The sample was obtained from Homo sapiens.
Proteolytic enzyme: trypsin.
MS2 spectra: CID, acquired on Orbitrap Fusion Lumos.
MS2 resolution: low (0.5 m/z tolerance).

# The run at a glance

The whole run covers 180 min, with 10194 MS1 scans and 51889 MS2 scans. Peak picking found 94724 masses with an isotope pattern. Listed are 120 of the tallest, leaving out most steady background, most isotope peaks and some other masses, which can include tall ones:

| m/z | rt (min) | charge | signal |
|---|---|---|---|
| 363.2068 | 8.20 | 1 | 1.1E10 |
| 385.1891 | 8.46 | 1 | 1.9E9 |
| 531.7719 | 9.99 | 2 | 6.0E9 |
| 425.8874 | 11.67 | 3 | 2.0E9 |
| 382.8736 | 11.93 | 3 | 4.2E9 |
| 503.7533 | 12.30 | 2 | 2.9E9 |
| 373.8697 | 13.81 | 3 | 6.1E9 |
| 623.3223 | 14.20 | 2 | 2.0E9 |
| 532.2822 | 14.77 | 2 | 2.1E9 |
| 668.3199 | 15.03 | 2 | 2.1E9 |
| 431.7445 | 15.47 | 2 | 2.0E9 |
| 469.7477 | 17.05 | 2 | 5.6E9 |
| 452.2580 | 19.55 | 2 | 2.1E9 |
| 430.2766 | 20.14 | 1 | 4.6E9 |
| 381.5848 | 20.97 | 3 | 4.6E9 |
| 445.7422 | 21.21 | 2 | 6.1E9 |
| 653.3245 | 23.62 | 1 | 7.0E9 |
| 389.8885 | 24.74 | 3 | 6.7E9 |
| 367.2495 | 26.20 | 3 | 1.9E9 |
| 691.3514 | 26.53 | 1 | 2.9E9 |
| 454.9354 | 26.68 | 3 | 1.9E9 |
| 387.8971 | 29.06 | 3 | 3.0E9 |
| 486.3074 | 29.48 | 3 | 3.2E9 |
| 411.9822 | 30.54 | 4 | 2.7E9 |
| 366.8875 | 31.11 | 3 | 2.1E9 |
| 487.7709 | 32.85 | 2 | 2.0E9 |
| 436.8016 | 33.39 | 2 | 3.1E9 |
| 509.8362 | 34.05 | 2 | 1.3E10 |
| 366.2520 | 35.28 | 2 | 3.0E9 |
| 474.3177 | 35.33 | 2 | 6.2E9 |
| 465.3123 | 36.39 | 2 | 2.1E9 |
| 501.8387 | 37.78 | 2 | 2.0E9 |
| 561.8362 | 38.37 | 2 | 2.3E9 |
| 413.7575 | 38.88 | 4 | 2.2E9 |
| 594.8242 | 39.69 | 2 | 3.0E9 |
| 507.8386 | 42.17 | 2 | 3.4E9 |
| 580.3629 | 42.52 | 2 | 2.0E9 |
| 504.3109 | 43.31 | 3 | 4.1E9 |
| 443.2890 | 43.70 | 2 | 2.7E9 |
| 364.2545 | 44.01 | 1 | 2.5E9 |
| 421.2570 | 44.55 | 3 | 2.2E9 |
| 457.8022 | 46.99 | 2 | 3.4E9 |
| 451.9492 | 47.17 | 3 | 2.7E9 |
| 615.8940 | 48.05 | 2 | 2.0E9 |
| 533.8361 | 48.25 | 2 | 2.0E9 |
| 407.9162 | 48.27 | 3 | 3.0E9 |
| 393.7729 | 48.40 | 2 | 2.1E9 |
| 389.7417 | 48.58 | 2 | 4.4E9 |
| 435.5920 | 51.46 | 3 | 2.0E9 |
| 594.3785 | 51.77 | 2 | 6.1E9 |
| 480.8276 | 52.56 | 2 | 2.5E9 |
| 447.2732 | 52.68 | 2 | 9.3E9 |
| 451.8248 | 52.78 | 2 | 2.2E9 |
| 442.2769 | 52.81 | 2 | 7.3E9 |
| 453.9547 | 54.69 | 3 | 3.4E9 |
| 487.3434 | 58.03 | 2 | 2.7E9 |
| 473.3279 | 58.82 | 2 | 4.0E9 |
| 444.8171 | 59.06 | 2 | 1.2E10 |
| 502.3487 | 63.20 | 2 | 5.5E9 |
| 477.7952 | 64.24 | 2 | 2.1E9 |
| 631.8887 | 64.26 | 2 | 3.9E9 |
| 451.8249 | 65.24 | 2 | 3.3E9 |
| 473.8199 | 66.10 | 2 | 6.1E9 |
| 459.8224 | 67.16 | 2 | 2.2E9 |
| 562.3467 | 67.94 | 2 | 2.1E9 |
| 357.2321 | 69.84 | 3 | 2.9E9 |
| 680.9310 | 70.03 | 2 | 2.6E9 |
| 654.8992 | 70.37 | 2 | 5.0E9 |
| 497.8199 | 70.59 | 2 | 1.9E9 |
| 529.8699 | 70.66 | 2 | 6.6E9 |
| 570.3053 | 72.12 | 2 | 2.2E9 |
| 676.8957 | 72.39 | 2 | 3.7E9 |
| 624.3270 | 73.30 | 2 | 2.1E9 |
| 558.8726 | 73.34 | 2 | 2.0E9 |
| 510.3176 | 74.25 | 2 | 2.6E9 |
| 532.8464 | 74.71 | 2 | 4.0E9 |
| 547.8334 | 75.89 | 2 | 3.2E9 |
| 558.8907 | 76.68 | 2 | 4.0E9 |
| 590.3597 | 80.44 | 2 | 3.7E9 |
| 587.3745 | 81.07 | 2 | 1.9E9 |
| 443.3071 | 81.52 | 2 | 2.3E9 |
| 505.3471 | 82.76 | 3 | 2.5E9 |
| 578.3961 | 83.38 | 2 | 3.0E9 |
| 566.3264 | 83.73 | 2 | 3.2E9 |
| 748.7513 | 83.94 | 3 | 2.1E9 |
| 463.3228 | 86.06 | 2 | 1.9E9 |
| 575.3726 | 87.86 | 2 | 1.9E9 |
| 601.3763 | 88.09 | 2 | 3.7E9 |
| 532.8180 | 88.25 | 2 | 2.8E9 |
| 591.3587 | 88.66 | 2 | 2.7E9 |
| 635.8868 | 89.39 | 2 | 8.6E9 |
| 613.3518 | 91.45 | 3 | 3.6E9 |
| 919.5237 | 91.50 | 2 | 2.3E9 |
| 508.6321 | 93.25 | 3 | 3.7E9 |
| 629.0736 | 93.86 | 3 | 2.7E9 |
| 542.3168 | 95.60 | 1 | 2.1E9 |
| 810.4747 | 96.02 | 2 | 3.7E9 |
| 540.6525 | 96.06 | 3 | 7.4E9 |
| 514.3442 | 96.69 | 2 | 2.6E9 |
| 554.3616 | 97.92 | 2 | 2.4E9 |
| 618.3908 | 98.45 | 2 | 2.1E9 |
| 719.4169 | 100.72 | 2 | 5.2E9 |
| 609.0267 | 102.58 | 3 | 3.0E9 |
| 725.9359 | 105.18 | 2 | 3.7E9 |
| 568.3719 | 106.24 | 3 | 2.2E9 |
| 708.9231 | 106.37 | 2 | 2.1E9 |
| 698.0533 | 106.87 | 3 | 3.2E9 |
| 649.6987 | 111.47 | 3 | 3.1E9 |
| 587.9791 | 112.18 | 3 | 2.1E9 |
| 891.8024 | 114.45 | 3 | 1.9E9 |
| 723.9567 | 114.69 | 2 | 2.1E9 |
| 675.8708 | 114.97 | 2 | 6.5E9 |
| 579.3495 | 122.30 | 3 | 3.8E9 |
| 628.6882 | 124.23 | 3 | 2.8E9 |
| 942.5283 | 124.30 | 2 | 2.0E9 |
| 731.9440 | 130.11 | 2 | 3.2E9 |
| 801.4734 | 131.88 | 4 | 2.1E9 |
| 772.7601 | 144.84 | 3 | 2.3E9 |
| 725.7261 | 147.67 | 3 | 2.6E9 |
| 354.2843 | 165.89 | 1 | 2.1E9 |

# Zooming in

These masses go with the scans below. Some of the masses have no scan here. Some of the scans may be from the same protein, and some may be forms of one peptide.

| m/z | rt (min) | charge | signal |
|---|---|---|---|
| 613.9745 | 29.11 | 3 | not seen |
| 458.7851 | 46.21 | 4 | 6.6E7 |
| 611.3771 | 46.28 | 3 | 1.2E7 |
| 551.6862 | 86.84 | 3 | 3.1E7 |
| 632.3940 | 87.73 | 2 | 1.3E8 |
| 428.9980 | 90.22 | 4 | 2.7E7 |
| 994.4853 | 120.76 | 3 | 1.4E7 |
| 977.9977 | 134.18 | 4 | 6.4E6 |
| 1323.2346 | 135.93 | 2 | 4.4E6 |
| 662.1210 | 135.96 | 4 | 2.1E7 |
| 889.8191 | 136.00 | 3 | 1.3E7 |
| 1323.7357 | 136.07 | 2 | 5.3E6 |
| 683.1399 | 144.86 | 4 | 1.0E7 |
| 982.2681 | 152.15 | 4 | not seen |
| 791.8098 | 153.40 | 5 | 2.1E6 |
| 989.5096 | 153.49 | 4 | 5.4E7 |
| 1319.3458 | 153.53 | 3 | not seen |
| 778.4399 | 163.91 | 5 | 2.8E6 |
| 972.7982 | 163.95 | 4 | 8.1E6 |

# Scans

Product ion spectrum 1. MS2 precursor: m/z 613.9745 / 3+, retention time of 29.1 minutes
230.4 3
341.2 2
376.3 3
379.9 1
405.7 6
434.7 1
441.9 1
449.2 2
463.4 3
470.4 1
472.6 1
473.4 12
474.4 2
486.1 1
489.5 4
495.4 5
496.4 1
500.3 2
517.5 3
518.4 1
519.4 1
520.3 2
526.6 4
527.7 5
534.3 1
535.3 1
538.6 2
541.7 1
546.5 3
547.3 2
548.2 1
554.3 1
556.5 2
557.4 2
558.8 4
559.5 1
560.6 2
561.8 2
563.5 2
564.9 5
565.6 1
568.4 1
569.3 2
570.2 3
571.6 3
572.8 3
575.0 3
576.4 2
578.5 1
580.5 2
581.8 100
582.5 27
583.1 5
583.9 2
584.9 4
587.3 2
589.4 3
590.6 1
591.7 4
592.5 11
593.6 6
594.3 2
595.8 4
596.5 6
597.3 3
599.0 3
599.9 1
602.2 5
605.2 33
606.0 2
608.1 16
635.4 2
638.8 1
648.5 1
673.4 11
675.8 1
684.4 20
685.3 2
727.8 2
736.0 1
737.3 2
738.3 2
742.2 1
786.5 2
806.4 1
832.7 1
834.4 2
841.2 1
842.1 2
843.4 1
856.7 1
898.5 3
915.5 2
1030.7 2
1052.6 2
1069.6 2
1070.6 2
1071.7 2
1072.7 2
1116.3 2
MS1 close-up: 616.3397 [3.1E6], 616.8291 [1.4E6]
Interpreted peaks:
376.3  y1
463.4  y6^2+
473.4  y2
474.4  y2 iso1
527.7  y7^2+
592.5  y8^2+
608.1  precursor-H2O^3+
684.4  b10^2+
727.8  y11^2+
1030.7  b7
Candidate sequences:
1. [TMT6plex]-RAAEEEDEADPK[TMT6plex] + a sodium ion in place of a proton (+21.982 Da) (site open) (high, 90%)
Source protein: Parathymosin (PTMS, P20962)

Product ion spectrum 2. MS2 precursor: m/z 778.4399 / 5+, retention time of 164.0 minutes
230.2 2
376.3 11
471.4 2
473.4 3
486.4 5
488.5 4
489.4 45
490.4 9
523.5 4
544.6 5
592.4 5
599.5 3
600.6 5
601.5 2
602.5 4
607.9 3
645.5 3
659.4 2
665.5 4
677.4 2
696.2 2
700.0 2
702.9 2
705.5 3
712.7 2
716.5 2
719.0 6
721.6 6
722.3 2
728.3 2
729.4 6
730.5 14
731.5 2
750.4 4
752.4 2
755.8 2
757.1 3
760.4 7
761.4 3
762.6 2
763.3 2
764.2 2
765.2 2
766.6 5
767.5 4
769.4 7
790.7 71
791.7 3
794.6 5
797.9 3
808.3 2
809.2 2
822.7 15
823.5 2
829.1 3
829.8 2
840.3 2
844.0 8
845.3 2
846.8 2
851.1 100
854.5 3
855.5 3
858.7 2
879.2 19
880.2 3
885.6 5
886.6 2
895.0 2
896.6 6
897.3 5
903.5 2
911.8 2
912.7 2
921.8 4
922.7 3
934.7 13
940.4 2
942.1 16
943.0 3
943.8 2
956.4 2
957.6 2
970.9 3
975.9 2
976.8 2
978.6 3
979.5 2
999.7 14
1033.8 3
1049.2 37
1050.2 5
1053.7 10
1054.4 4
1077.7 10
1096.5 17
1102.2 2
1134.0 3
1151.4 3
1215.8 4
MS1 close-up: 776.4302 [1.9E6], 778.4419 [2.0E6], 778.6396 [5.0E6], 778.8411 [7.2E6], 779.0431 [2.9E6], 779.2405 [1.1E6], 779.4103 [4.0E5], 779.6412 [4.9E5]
Interpreted peaks:
376.3  y1
489.4  y2
490.4  y2 iso1
602.5  y3
730.5  y4
731.5  y4 iso1
885.6  b13^2+
942.1  b14^2+
999.7  b15^2+
1049.2  b16^2+
1053.7  b7-NH3 or b23^3+
1077.7  b17^2+
1096.5  b24^3+ or y24-NH3^3+
Candidate sequences:
1. [TMT6plex]-NLQC[Carbamidomethyl]LVIDEADRILDVGFEEELK[TMT6plex]QIIK[TMT6plex] (very high, 99%)
Source protein: ATP-dependent RNA helicase DDX18 (DDX18, Q9NVP1)

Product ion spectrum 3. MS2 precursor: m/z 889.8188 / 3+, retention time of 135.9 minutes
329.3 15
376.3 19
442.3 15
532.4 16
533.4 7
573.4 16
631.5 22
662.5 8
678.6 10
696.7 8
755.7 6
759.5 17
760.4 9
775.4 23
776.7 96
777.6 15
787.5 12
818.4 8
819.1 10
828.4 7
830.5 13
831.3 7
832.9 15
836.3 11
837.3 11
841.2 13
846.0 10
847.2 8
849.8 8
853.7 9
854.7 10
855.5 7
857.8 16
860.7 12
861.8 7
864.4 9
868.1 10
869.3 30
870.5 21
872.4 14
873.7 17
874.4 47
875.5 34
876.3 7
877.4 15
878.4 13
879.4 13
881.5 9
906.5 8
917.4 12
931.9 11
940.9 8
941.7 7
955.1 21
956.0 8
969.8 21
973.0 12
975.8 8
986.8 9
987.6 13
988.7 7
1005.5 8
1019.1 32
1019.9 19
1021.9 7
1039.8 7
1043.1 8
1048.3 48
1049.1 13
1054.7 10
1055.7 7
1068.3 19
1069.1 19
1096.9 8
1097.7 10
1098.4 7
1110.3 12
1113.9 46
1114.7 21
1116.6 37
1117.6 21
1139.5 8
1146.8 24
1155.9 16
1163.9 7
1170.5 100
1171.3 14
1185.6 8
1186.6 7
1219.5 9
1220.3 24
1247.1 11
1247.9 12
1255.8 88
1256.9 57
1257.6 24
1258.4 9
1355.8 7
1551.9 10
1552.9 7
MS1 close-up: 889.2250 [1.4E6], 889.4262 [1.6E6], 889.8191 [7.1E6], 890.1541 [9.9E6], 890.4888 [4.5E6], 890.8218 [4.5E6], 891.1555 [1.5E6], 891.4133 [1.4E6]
Interpreted peaks: none made
Candidate sequences: no reliable match

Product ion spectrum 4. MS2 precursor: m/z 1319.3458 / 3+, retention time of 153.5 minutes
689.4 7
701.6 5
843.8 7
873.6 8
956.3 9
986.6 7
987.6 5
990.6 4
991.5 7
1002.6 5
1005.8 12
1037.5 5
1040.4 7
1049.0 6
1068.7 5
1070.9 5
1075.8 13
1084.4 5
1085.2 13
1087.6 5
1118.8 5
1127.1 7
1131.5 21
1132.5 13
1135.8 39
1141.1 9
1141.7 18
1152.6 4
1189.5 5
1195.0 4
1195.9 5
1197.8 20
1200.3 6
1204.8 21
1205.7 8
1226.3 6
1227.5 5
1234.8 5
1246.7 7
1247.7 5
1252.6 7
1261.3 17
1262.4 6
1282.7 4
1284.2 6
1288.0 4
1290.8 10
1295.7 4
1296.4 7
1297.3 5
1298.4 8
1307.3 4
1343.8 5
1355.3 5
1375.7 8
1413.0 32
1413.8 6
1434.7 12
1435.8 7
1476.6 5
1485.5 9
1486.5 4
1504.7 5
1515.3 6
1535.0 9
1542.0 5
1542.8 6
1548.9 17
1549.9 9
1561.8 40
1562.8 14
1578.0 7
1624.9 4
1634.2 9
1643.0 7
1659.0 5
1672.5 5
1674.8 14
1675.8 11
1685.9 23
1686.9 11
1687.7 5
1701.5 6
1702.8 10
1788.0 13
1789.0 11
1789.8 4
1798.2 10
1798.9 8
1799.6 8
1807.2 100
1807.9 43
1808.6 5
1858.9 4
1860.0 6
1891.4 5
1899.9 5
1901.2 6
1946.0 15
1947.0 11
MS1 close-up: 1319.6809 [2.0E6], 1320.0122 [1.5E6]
Interpreted peaks:
689.4  y5
701.6  b4
873.6  y7
956.3  b14^2+
986.6  b6
987.6  b6 iso1
1002.6  y8
1005.8  b15^2+
1049.0  b16^2+
1075.8  b17-H2O^2+
1087.6  b7
1131.5  y9
1132.5  y9 iso1
1135.8  y20^2+
1141.1  b18^2+
1197.8  b19^2+
1226.3  b20^2+
1246.7  y10
1247.7  y10 iso1
1261.3  y22^2+ or b31^3+
1290.8  b21^2+
1355.3  b22^2+
1375.7  y11
1413.0  b23^2+
1434.7  b10 or y25^2+
1485.5  y26^2+
1504.7  y12
1535.0  y27^2+
1542.0  b25^2+
1548.9  b11
1549.9  b11 iso1
1561.8  y13
1562.8  y13 iso1
1634.2  b27^2+
1674.8  y14
1675.8  y14 iso1
1685.9  b12
1686.9  b12 iso1
1701.5  y29^2+
1702.8  b28^2+
1788.0  y15
1789.0  y15 iso1
1807.2  y31^2+
1858.9  y16
1860.0  y16 iso1
1946.0  y17
1947.0  y17 iso1
Candidate sequences:
1. [TMT6plex]-IPNFWVTTFVNHPQVSALLGEEDEEALHYLTR at M+1 (high, 95%)
Source protein: Protein SET (SET, Q01105)

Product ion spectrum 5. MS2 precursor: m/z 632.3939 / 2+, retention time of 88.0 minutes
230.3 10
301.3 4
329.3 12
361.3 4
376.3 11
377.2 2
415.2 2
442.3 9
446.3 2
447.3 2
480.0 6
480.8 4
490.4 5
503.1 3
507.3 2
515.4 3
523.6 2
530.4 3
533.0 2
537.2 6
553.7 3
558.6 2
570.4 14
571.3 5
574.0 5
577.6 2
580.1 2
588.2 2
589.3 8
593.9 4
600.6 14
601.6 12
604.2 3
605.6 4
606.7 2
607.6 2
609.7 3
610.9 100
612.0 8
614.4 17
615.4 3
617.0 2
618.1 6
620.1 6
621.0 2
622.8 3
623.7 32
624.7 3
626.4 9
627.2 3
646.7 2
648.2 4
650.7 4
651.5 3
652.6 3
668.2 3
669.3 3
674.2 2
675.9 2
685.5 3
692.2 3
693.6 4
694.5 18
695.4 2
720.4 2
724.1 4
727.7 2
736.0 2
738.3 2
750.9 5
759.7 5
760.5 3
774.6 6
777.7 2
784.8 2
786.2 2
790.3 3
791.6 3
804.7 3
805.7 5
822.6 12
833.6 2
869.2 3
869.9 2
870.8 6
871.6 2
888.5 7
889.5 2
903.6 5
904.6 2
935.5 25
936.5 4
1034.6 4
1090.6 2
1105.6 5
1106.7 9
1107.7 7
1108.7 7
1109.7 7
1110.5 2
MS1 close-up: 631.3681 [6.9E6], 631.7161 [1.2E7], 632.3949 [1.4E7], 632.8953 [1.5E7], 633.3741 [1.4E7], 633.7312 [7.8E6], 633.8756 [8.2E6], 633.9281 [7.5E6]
Interpreted peaks:
301.3  a1
329.3  b1
376.3  y1
377.2  y1 iso1
442.3  b2
490.4  y2
570.4  b3
571.3  b3 iso1
623.7  precursor-H2O^2+
694.5  y4
695.4  y4 iso1
774.6  b5
822.6  y5
888.5  b6
889.5  b6 iso1
935.5  y6
936.5  y6 iso1
Candidate sequences:
1. [TMT6plex]-VLQGFNK[TMT6plex] (high, 95%)
Source protein: Golgi-associated PDZ and coiled-coil motif-containing protein (GOPC, Q9HD26)

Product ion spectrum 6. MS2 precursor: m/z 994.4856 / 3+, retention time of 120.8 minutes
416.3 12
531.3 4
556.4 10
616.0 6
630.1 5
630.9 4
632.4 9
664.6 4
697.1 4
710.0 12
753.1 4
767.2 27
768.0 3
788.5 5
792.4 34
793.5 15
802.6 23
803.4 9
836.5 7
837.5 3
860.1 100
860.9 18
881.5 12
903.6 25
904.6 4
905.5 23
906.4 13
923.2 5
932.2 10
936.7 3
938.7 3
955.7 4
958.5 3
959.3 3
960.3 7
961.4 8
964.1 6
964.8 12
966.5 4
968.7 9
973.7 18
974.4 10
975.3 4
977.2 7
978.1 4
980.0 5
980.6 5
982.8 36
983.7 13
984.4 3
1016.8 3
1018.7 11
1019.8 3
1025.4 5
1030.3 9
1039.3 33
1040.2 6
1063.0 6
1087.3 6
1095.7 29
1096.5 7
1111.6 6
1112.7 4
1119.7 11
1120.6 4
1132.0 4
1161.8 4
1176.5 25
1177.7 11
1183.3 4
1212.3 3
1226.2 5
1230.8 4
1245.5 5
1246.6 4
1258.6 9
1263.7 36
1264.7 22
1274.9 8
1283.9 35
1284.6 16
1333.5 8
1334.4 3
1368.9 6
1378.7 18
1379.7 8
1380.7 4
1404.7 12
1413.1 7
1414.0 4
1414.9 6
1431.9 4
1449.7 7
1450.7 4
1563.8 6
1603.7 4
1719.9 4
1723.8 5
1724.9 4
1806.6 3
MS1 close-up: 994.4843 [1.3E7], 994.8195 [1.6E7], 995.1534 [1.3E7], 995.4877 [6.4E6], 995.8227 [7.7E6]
Interpreted peaks:
416.3  y4
531.3  y5
556.4  b7^2+
632.4  y6
710.0  b9^2+
767.2  b10^2+
792.4  y7
793.5  y7 iso1
802.6  b11^2+
836.5  b5
837.5  b5 iso1
860.1  b12^2+
903.6  b13^2+
905.5  y8
906.4  y8 iso1
932.2  b14^2+
966.5  b6-NH3
973.7  b15-H2O^2+
982.8  b15^2+
1018.7  y9
1019.8  y9 iso1
1030.3  b16-H2O^2+
1039.3  b16^2+
1095.7  b17^2+
1111.6  b7
1112.7  b7 iso1
1119.7  y10
1120.6  y10 iso1
1176.5  y11
1177.7  y11 iso1
1226.2  b19^2+
1258.6  b8
1263.7  y12
1264.7  y12 iso1
1283.9  b20^2+
1368.9  b22^2+
1378.7  y13
1379.7  y13 iso1
1404.7  b23^2+
1449.7  y14
1450.7  y14 iso1
1563.8  y15
1723.8  y16
1724.9  y16 iso1
Candidate sequences:
1. [TMT6plex]-RTTTFFQFC[Carbamidomethyl]NADSGTLLC[Carbamidomethyl]TDVAAR (very high, 99%)
Source protein: ATP-dependent RNA helicase DDX18 (DDX18, Q9NVP1)

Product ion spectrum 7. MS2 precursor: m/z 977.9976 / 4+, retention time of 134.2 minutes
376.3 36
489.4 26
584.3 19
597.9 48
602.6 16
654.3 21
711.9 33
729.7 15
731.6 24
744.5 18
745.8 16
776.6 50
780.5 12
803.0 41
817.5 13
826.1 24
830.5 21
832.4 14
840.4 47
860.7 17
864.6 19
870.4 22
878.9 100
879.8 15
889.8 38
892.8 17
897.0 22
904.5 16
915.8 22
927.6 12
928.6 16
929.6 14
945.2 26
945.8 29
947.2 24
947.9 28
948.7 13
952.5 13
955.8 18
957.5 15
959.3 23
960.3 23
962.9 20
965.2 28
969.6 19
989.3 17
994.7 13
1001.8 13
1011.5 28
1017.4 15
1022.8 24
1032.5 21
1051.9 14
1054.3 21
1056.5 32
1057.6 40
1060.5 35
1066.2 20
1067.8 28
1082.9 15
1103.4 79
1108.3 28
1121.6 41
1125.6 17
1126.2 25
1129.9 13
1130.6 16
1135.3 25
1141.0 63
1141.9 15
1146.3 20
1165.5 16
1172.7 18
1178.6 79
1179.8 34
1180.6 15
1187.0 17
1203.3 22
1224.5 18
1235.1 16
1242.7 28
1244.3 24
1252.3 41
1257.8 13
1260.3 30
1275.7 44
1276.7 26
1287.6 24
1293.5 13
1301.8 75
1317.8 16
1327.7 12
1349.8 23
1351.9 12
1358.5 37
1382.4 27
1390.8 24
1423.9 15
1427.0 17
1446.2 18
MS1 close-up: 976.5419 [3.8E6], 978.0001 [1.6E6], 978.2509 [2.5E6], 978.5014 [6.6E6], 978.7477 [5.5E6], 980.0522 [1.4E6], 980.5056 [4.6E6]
Interpreted peaks:
376.3  y1
489.4  y2
597.9  b8^2+
602.6  y3
654.3  b9^2+
711.9  b10^2+
731.6  y4
744.5  b4
776.6  b11^2+
803.0  b18^3+
826.1  b12^2+
860.7  y5
878.9  b20^3+
928.6  b6
947.2  b14^2+
1057.6  b7
1060.5  b25^3+
1066.2  y16^2+
1103.4  b26^3+
1125.6  b17^2+
1141.0  b27^3+
1244.3  y19^2+
1260.3  b19^2+
1275.7  y9
1276.7  y9 iso1
1301.8  y20^2+
1317.8  b20^2+
1358.5  y21^2+
1382.4  b21^2+
1390.8  y10
1427.0  y22^2+
1446.2  b22^2+
Candidate sequences:
1. [TMT6plex]-EQQEAIEHIDEVQNEIDRLN[Deamidated]EQASEEILK[TMT6plex] (high, 85%)
2. [TMT6plex]-EQQEAIEHIDEVQNEIDRLNEQ[Deamidated]ASEEILK[TMT6plex] (very low, 5%)
Source protein: Protein SET (SET, Q01105)

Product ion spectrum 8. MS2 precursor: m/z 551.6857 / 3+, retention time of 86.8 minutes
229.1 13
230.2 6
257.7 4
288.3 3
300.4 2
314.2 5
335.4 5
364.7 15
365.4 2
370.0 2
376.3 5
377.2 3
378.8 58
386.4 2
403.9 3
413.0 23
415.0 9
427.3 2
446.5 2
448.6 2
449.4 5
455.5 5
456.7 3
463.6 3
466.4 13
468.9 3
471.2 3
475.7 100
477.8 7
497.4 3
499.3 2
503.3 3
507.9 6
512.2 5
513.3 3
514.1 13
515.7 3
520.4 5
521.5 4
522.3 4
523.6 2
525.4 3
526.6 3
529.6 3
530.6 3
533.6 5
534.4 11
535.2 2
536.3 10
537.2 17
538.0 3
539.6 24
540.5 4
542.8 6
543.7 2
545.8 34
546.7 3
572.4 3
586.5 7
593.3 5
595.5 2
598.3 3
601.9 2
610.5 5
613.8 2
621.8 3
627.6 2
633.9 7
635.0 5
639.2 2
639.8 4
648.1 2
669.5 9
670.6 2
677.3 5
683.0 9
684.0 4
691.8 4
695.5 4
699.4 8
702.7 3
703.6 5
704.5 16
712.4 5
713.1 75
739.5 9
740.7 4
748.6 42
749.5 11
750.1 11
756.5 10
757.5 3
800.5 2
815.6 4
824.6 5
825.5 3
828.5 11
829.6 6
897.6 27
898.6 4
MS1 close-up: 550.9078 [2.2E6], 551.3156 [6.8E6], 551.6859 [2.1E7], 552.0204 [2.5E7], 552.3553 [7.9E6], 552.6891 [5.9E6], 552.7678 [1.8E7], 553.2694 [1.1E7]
Interpreted peaks:
229.1  y2
378.8  b4^2+
475.7  b8^3+
514.1  y7^2+
534.4  b7^2+
545.8  precursor-H2O^3+
586.5  y3
713.1  b8^2+
739.5  b4-NH3
740.7  b4-NH3 iso1
756.5  b4
757.5  b4 iso1
800.5  y5
897.6  y6
898.6  y6 iso1
Candidate sequences:
1. [TMT6plex]-RQLEPTLK[TMT6plex]PL (very high, 99%)
Source protein: Charged multivesicular body protein 7 (CHMP7, Q8WUX9)

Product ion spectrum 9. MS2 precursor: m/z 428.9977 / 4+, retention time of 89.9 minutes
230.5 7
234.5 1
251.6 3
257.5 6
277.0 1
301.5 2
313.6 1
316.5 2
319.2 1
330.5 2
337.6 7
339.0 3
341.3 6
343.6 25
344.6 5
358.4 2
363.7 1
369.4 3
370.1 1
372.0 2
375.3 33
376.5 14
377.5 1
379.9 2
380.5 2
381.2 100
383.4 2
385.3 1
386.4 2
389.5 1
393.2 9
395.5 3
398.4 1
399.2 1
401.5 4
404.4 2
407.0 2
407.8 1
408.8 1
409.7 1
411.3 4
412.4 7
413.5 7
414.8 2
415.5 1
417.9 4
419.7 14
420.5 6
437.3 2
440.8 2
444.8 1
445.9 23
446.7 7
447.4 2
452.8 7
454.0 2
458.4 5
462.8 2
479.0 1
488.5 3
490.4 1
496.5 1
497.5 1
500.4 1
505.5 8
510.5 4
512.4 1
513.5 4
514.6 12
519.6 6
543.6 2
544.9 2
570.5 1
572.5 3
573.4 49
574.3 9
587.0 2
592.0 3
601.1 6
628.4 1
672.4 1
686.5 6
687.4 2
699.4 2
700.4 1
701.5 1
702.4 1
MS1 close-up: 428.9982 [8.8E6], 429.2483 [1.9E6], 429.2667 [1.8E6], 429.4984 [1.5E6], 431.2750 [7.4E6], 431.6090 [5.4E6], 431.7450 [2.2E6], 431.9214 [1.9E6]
Interpreted peaks:
343.6  y6^3+
381.2  y7^3+
419.7  y8^3+
445.9  y5^2+
458.4  b2
462.8  b6^2+
513.5  y2
514.6  y6^2+
573.4  b3
574.3  b3 iso1
686.5  b4
687.4  b4 iso1
Candidate sequences:
1. [TMT6plex]-LDDLHTLYHK[TMT6plex] (very high, 99%)
Source protein: Golgi-associated PDZ and coiled-coil motif-containing protein (GOPC, Q9HD26)

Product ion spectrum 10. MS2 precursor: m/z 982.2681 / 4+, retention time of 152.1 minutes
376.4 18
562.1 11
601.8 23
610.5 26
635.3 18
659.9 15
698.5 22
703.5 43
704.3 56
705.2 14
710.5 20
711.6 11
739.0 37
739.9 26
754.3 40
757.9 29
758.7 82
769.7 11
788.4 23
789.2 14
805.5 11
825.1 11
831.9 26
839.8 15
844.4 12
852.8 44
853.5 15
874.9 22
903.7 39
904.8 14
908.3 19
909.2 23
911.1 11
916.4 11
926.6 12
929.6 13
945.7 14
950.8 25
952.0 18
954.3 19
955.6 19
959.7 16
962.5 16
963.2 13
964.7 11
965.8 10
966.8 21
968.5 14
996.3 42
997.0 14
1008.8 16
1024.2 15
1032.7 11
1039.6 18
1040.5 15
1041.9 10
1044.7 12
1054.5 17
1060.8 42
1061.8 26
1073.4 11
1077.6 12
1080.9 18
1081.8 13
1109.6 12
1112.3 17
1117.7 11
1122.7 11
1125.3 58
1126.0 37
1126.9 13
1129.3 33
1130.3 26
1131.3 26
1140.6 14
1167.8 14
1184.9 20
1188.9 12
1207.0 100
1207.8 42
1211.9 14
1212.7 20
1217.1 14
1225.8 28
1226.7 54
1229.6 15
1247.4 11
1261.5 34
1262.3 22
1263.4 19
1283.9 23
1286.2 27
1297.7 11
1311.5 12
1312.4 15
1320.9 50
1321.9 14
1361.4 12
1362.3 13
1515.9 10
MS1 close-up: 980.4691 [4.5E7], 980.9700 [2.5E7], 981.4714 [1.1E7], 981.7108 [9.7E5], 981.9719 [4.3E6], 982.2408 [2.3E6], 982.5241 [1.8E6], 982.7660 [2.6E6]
Interpreted peaks:
376.4  y1
610.5  y6^2+
698.5  b4
703.5  y8^2+
739.0  y9^2+
968.5  b14^2+
996.3  y13^2+
1039.6  b7
1060.8  y14^2+
1112.3  b16^2+
1125.3  y15^2+
1140.6  b8
1207.0  y16^2+
1225.8  b18^2+
1261.5  b19^2+
Candidate sequences:
1. [TMT6plex]-ELPEPLMTFNLYEEWTQVASVQDQDK[TMT6plex]K[TMT6plex] (very high, 99%)
Source protein: Rho GTPase-activating protein 17 (ARHGAP17, Q68EM7)

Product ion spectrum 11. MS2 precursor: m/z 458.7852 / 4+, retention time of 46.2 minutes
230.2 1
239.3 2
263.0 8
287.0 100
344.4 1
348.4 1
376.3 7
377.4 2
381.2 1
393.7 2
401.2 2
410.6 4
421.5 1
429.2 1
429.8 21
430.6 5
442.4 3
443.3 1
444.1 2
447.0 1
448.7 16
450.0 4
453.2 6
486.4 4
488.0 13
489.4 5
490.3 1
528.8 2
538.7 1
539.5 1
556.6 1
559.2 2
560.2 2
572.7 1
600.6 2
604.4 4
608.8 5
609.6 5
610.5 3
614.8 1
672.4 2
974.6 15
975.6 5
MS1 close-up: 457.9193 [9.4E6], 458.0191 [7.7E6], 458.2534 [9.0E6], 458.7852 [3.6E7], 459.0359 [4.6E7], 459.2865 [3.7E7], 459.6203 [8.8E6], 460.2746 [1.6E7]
Interpreted peaks:
287.0  b3^3+
376.3  y1
377.4  y1 iso1
429.8  b3^2+
448.7  b8^3+
488.0  y7^2+
489.4  y2
490.3  y2 iso1
604.4  y3
672.4  b8^2+
974.6  y7
975.6  y7 iso1
Candidate sequences:
1. [TMT6plex]-RK[TMT6plex]DPSSVDIK[TMT6plex] (very high, 99%)
Source protein: Tyrosine-protein phosphatase non-receptor type 1 (PTPN1, P18031)

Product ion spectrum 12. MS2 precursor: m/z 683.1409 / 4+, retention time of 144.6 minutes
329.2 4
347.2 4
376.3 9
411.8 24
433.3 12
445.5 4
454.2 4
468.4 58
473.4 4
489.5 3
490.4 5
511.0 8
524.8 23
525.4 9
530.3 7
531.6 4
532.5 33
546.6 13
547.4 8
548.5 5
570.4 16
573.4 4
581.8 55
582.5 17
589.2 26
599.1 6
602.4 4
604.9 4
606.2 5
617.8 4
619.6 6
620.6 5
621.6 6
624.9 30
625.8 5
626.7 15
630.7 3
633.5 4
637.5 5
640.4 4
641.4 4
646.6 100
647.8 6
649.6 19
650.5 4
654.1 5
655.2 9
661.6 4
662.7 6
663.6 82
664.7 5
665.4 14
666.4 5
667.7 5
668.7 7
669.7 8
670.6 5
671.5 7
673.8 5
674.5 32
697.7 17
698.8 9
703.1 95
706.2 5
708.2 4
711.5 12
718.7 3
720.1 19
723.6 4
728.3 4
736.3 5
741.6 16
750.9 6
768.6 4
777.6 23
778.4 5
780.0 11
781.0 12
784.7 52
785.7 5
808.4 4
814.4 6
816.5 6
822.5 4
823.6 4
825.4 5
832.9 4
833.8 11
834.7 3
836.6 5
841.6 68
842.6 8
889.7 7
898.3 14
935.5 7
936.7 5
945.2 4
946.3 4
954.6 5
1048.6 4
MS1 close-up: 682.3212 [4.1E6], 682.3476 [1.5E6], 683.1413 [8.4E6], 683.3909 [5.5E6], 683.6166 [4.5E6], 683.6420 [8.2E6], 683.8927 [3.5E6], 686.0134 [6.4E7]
Interpreted peaks:
376.3  y1
411.8  b4^2+
433.3  y2
468.4  b5^2+
524.8  b6^2+
530.3  b2
532.5  y8^2+
570.4  y3
581.8  b7^2+
589.2  y9^2+
646.6  y10^2+
663.6  b8^2+
665.4  a3 or y4-H2O
703.1  y11^2+
720.1  b9^2+
777.6  b10^2+
784.7  y12^2+
822.5  b4
833.8  b11^2+
841.6  y13^2+
898.3  y14^2+
935.5  b5
936.7  b5 iso1
1048.6  b6
Candidate sequences:
1. [TMT6plex]-YHYELLNYIDLPVLAIHGK[TMT6plex] (very high, 99%)
Source protein: ATP-dependent RNA helicase DDX18 (DDX18, Q9NVP1)

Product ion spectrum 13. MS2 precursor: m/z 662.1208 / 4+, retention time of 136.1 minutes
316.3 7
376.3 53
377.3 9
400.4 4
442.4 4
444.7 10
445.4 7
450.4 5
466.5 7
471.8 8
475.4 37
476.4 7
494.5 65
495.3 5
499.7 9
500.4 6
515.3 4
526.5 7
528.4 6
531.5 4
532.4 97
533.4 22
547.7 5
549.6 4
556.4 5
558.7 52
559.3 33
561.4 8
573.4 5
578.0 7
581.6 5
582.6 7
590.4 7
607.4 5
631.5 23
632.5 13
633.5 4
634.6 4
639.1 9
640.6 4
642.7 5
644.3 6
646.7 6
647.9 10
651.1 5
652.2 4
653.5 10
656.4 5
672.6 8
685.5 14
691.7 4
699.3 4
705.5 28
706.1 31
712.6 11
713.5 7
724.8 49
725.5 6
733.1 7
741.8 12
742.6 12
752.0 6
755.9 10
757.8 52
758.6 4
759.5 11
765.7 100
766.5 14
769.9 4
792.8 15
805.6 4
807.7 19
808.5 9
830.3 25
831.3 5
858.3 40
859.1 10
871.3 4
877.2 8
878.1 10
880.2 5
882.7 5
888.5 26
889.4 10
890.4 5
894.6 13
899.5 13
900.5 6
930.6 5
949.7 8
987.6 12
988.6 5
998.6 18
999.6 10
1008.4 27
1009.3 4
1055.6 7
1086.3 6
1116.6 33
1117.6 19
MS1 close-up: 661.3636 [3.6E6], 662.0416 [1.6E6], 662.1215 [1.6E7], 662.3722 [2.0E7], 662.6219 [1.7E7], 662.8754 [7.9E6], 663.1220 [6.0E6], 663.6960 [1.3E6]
Interpreted peaks:
376.3  y1
377.3  y1 iso1
442.4  b2
475.4  y2
476.4  y2 iso1
494.5  b7^2+
532.4  y3
533.4  y3 iso1
573.4  b3
631.5  y4
639.1  y11^2+
685.5  b11^2+
759.5  b5
765.7  y14^2+
807.7  b13^2+
830.3  y15^2+
858.3  b14^2+
888.5  b6
889.4  b6 iso1
949.7  b17-H2O^2+
987.6  b7
988.6  b7 iso1
1008.4  b18^2+ or y18^2+
1116.6  b8
1117.6  b8 iso1
Candidate sequences:
1. [TMT6plex]-VIMGEEVEPVGLMTGSGVVGVK[TMT6plex] (very high, 99%)
Source protein: Multifunctional protein CAD (CAD, P27708)

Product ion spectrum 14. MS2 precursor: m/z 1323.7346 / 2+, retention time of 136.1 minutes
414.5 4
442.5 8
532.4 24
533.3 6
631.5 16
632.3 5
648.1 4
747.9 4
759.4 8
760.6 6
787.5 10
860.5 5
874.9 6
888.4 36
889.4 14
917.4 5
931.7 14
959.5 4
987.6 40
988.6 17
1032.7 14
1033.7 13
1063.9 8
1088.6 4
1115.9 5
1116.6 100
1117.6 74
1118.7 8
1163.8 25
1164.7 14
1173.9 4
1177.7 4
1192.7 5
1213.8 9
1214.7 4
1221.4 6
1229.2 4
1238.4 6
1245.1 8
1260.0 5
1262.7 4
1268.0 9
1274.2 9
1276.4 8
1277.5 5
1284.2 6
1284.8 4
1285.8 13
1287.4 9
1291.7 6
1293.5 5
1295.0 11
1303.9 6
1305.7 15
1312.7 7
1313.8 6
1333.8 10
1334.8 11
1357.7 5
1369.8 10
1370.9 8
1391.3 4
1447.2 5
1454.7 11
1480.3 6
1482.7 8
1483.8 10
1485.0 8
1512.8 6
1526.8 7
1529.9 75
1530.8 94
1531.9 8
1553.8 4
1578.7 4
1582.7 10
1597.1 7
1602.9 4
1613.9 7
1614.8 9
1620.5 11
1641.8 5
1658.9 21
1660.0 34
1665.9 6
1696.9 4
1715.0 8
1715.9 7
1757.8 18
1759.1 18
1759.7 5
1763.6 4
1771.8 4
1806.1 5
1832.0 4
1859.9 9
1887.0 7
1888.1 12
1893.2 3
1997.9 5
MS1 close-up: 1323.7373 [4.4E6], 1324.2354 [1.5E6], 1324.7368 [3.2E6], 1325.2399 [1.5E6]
Interpreted peaks:
532.4  y3
533.3  y3 iso1
631.5  y4
632.3  y4 iso1
759.4  b5
787.5  y6
860.5  a6
888.4  b6
889.4  b6 iso1
931.7  y8
959.5  a7
987.6  b7
988.6  b7 iso1
1032.7  y9
1088.6  a8
1116.6  b8
1117.6  b8 iso1
1163.8  y10
1164.7  y10 iso1
1213.8  b9
1214.7  b9 iso1
1284.8  a10
1312.7  b10
1313.8  b10 iso1
1333.8  y12
1369.8  b11
1370.9  b11 iso1
1512.8  y14-NH3
1529.9  y14
1613.9  b13
1658.9  y15
1696.9  b14-H2O
1715.0  b14
1715.9  b14 iso1
1887.0  y17
Candidate sequences:
1. [TMT6plex]-VIMGEEVEPVGLMTGSGVVGVK[TMT6plex] at M+1 (very high, 99%)
Source protein: Multifunctional protein CAD (CAD, P27708)

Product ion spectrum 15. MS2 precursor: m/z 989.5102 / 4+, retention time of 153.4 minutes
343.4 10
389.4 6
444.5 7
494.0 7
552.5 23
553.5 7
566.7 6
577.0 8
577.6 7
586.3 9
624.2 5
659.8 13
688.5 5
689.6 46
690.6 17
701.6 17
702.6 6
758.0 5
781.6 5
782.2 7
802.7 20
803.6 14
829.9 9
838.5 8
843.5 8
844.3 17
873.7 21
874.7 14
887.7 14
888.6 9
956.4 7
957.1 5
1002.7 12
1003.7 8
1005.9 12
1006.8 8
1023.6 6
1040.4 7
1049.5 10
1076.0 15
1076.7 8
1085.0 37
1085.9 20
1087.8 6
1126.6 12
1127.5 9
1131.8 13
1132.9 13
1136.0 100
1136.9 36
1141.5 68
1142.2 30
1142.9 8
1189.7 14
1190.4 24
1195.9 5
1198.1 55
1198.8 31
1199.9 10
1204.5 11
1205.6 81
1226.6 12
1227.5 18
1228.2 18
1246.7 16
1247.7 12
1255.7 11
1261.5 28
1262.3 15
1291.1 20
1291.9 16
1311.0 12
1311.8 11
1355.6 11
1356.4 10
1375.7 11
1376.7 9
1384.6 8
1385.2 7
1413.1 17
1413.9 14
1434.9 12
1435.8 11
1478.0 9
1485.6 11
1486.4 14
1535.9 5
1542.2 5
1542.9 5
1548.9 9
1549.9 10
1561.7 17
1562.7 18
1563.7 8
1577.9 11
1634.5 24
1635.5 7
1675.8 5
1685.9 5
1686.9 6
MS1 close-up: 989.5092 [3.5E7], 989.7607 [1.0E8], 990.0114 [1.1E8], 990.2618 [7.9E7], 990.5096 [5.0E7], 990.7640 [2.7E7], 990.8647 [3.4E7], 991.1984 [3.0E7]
Interpreted peaks:
343.4  b1
389.4  y3
494.0  b6^2+
552.5  y4
553.5  y4 iso1
566.7  y9^2+
624.2  y10^2+
688.5  y11^2+
689.6  y5
690.6  y5 iso1
701.6  b4
702.6  b4 iso1
781.6  y13^2+
802.7  y6
843.5  b12^2+
873.7  y7
874.7  y7 iso1
887.7  b5
888.6  b5 iso1
956.4  b14^2+
1002.7  y8
1003.7  y8 iso1
1005.9  b15^2+
1040.4  b16-H2O^2+
1049.5  b16^2+
1076.0  b17-H2O^2+
1085.0  b17^2+
1087.8  b7
1131.8  y9
1136.0  y20^2+
1141.5  b18^2+
1198.1  b19^2+
1204.5  y21^2+
1226.6  b20^2+
1246.7  y10
1247.7  y10 iso1
1261.5  y22^2+
1291.1  b21^2+
1311.0  y23^2+
1355.6  b22^2+
1384.6  y24^2+
1413.1  b23^2+
1434.9  b10 or y25^2+
1485.6  y26^2+
1542.2  b25^2+
1561.7  y13
1562.7  y13 iso1
Candidate sequences:
1. [TMT6plex]-IPNFWVTTFVNHPQVSALLGEEDEEALHYLTR (very high, 99%)
Source protein: Protein SET (SET, Q01105)

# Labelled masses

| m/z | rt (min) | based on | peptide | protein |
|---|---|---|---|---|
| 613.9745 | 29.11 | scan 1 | [TMT6plex]-RAAEEEDEADPK[TMT6plex] + a sodium ion in place of a proton (+21.982 Da) (site open) | PTMS |
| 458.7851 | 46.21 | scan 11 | [TMT6plex]-RK[TMT6plex]DPSSVDIK[TMT6plex] | PTPN1 |
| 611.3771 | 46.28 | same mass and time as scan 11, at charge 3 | [TMT6plex]-RK[TMT6plex]DPSSVDIK[TMT6plex] | PTPN1 |
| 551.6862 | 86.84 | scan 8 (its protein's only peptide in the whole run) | [TMT6plex]-RQLEPTLK[TMT6plex]PL | CHMP7 (rests on one peptide) |
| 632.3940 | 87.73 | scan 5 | [TMT6plex]-VLQGFNK[TMT6plex] | GOPC |
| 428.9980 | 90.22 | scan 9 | [TMT6plex]-LDDLHTLYHK[TMT6plex] | GOPC |
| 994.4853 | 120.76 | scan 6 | [TMT6plex]-RTTTFFQFC[Carbamidomethyl]NADSGTLLC[Carbamidomethyl]TDVAAR | DDX18 |
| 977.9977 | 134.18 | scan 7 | [TMT6plex]-EQQEAIEHIDEVQNEIDRLN[Deamidated]EQASEEILK[TMT6plex] (site uncertain) | SET |
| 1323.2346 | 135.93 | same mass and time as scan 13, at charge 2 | [TMT6plex]-VIMGEEVEPVGLMTGSGVVGVK[TMT6plex] | CAD |
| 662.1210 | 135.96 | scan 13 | [TMT6plex]-VIMGEEVEPVGLMTGSGVVGVK[TMT6plex] | CAD |
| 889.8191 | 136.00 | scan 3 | no label | - |
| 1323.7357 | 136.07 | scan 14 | [TMT6plex]-VIMGEEVEPVGLMTGSGVVGVK[TMT6plex] at M+1 | CAD |
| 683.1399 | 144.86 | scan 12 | [TMT6plex]-YHYELLNYIDLPVLAIHGK[TMT6plex] | DDX18 |
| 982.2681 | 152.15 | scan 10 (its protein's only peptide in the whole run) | [TMT6plex]-ELPEPLMTFNLYEEWTQVASVQDQDK[TMT6plex]K[TMT6plex] | ARHGAP17 (rests on one peptide) |
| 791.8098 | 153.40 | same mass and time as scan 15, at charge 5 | [TMT6plex]-IPNFWVTTFVNHPQVSALLGEEDEEALHYLTR | SET |
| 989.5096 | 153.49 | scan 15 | [TMT6plex]-IPNFWVTTFVNHPQVSALLGEEDEEALHYLTR | SET |
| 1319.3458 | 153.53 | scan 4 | [TMT6plex]-IPNFWVTTFVNHPQVSALLGEEDEEALHYLTR at M+1 | SET |
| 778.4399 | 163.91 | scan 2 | [TMT6plex]-NLQC[Carbamidomethyl]LVIDEADRILDVGFEEELK[TMT6plex]QIIK[TMT6plex] | DDX18 |
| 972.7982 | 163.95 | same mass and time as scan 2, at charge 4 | [TMT6plex]-NLQC[Carbamidomethyl]LVIDEADRILDVGFEEELK[TMT6plex]QIIK[TMT6plex] | DDX18 |

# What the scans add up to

- Scans 2, 6 and 12: 3 peptides of ATP-dependent RNA helicase DDX18 (DDX18, Q9NVP1). These scans cover residues 326-352, 440-458 and 464-487 of its 670 residues.
- Scans 4, 7 and 15: 2 peptides of Protein SET (SET, Q01105). These scans cover residues 40-68 and 91-122 of its 290 residues.
- Scans 5 and 9: 2 peptides of Golgi-associated PDZ and coiled-coil motif-containing protein (GOPC, Q9HD26). These scans cover residues 417-423 and 450-459 of its 462 residues.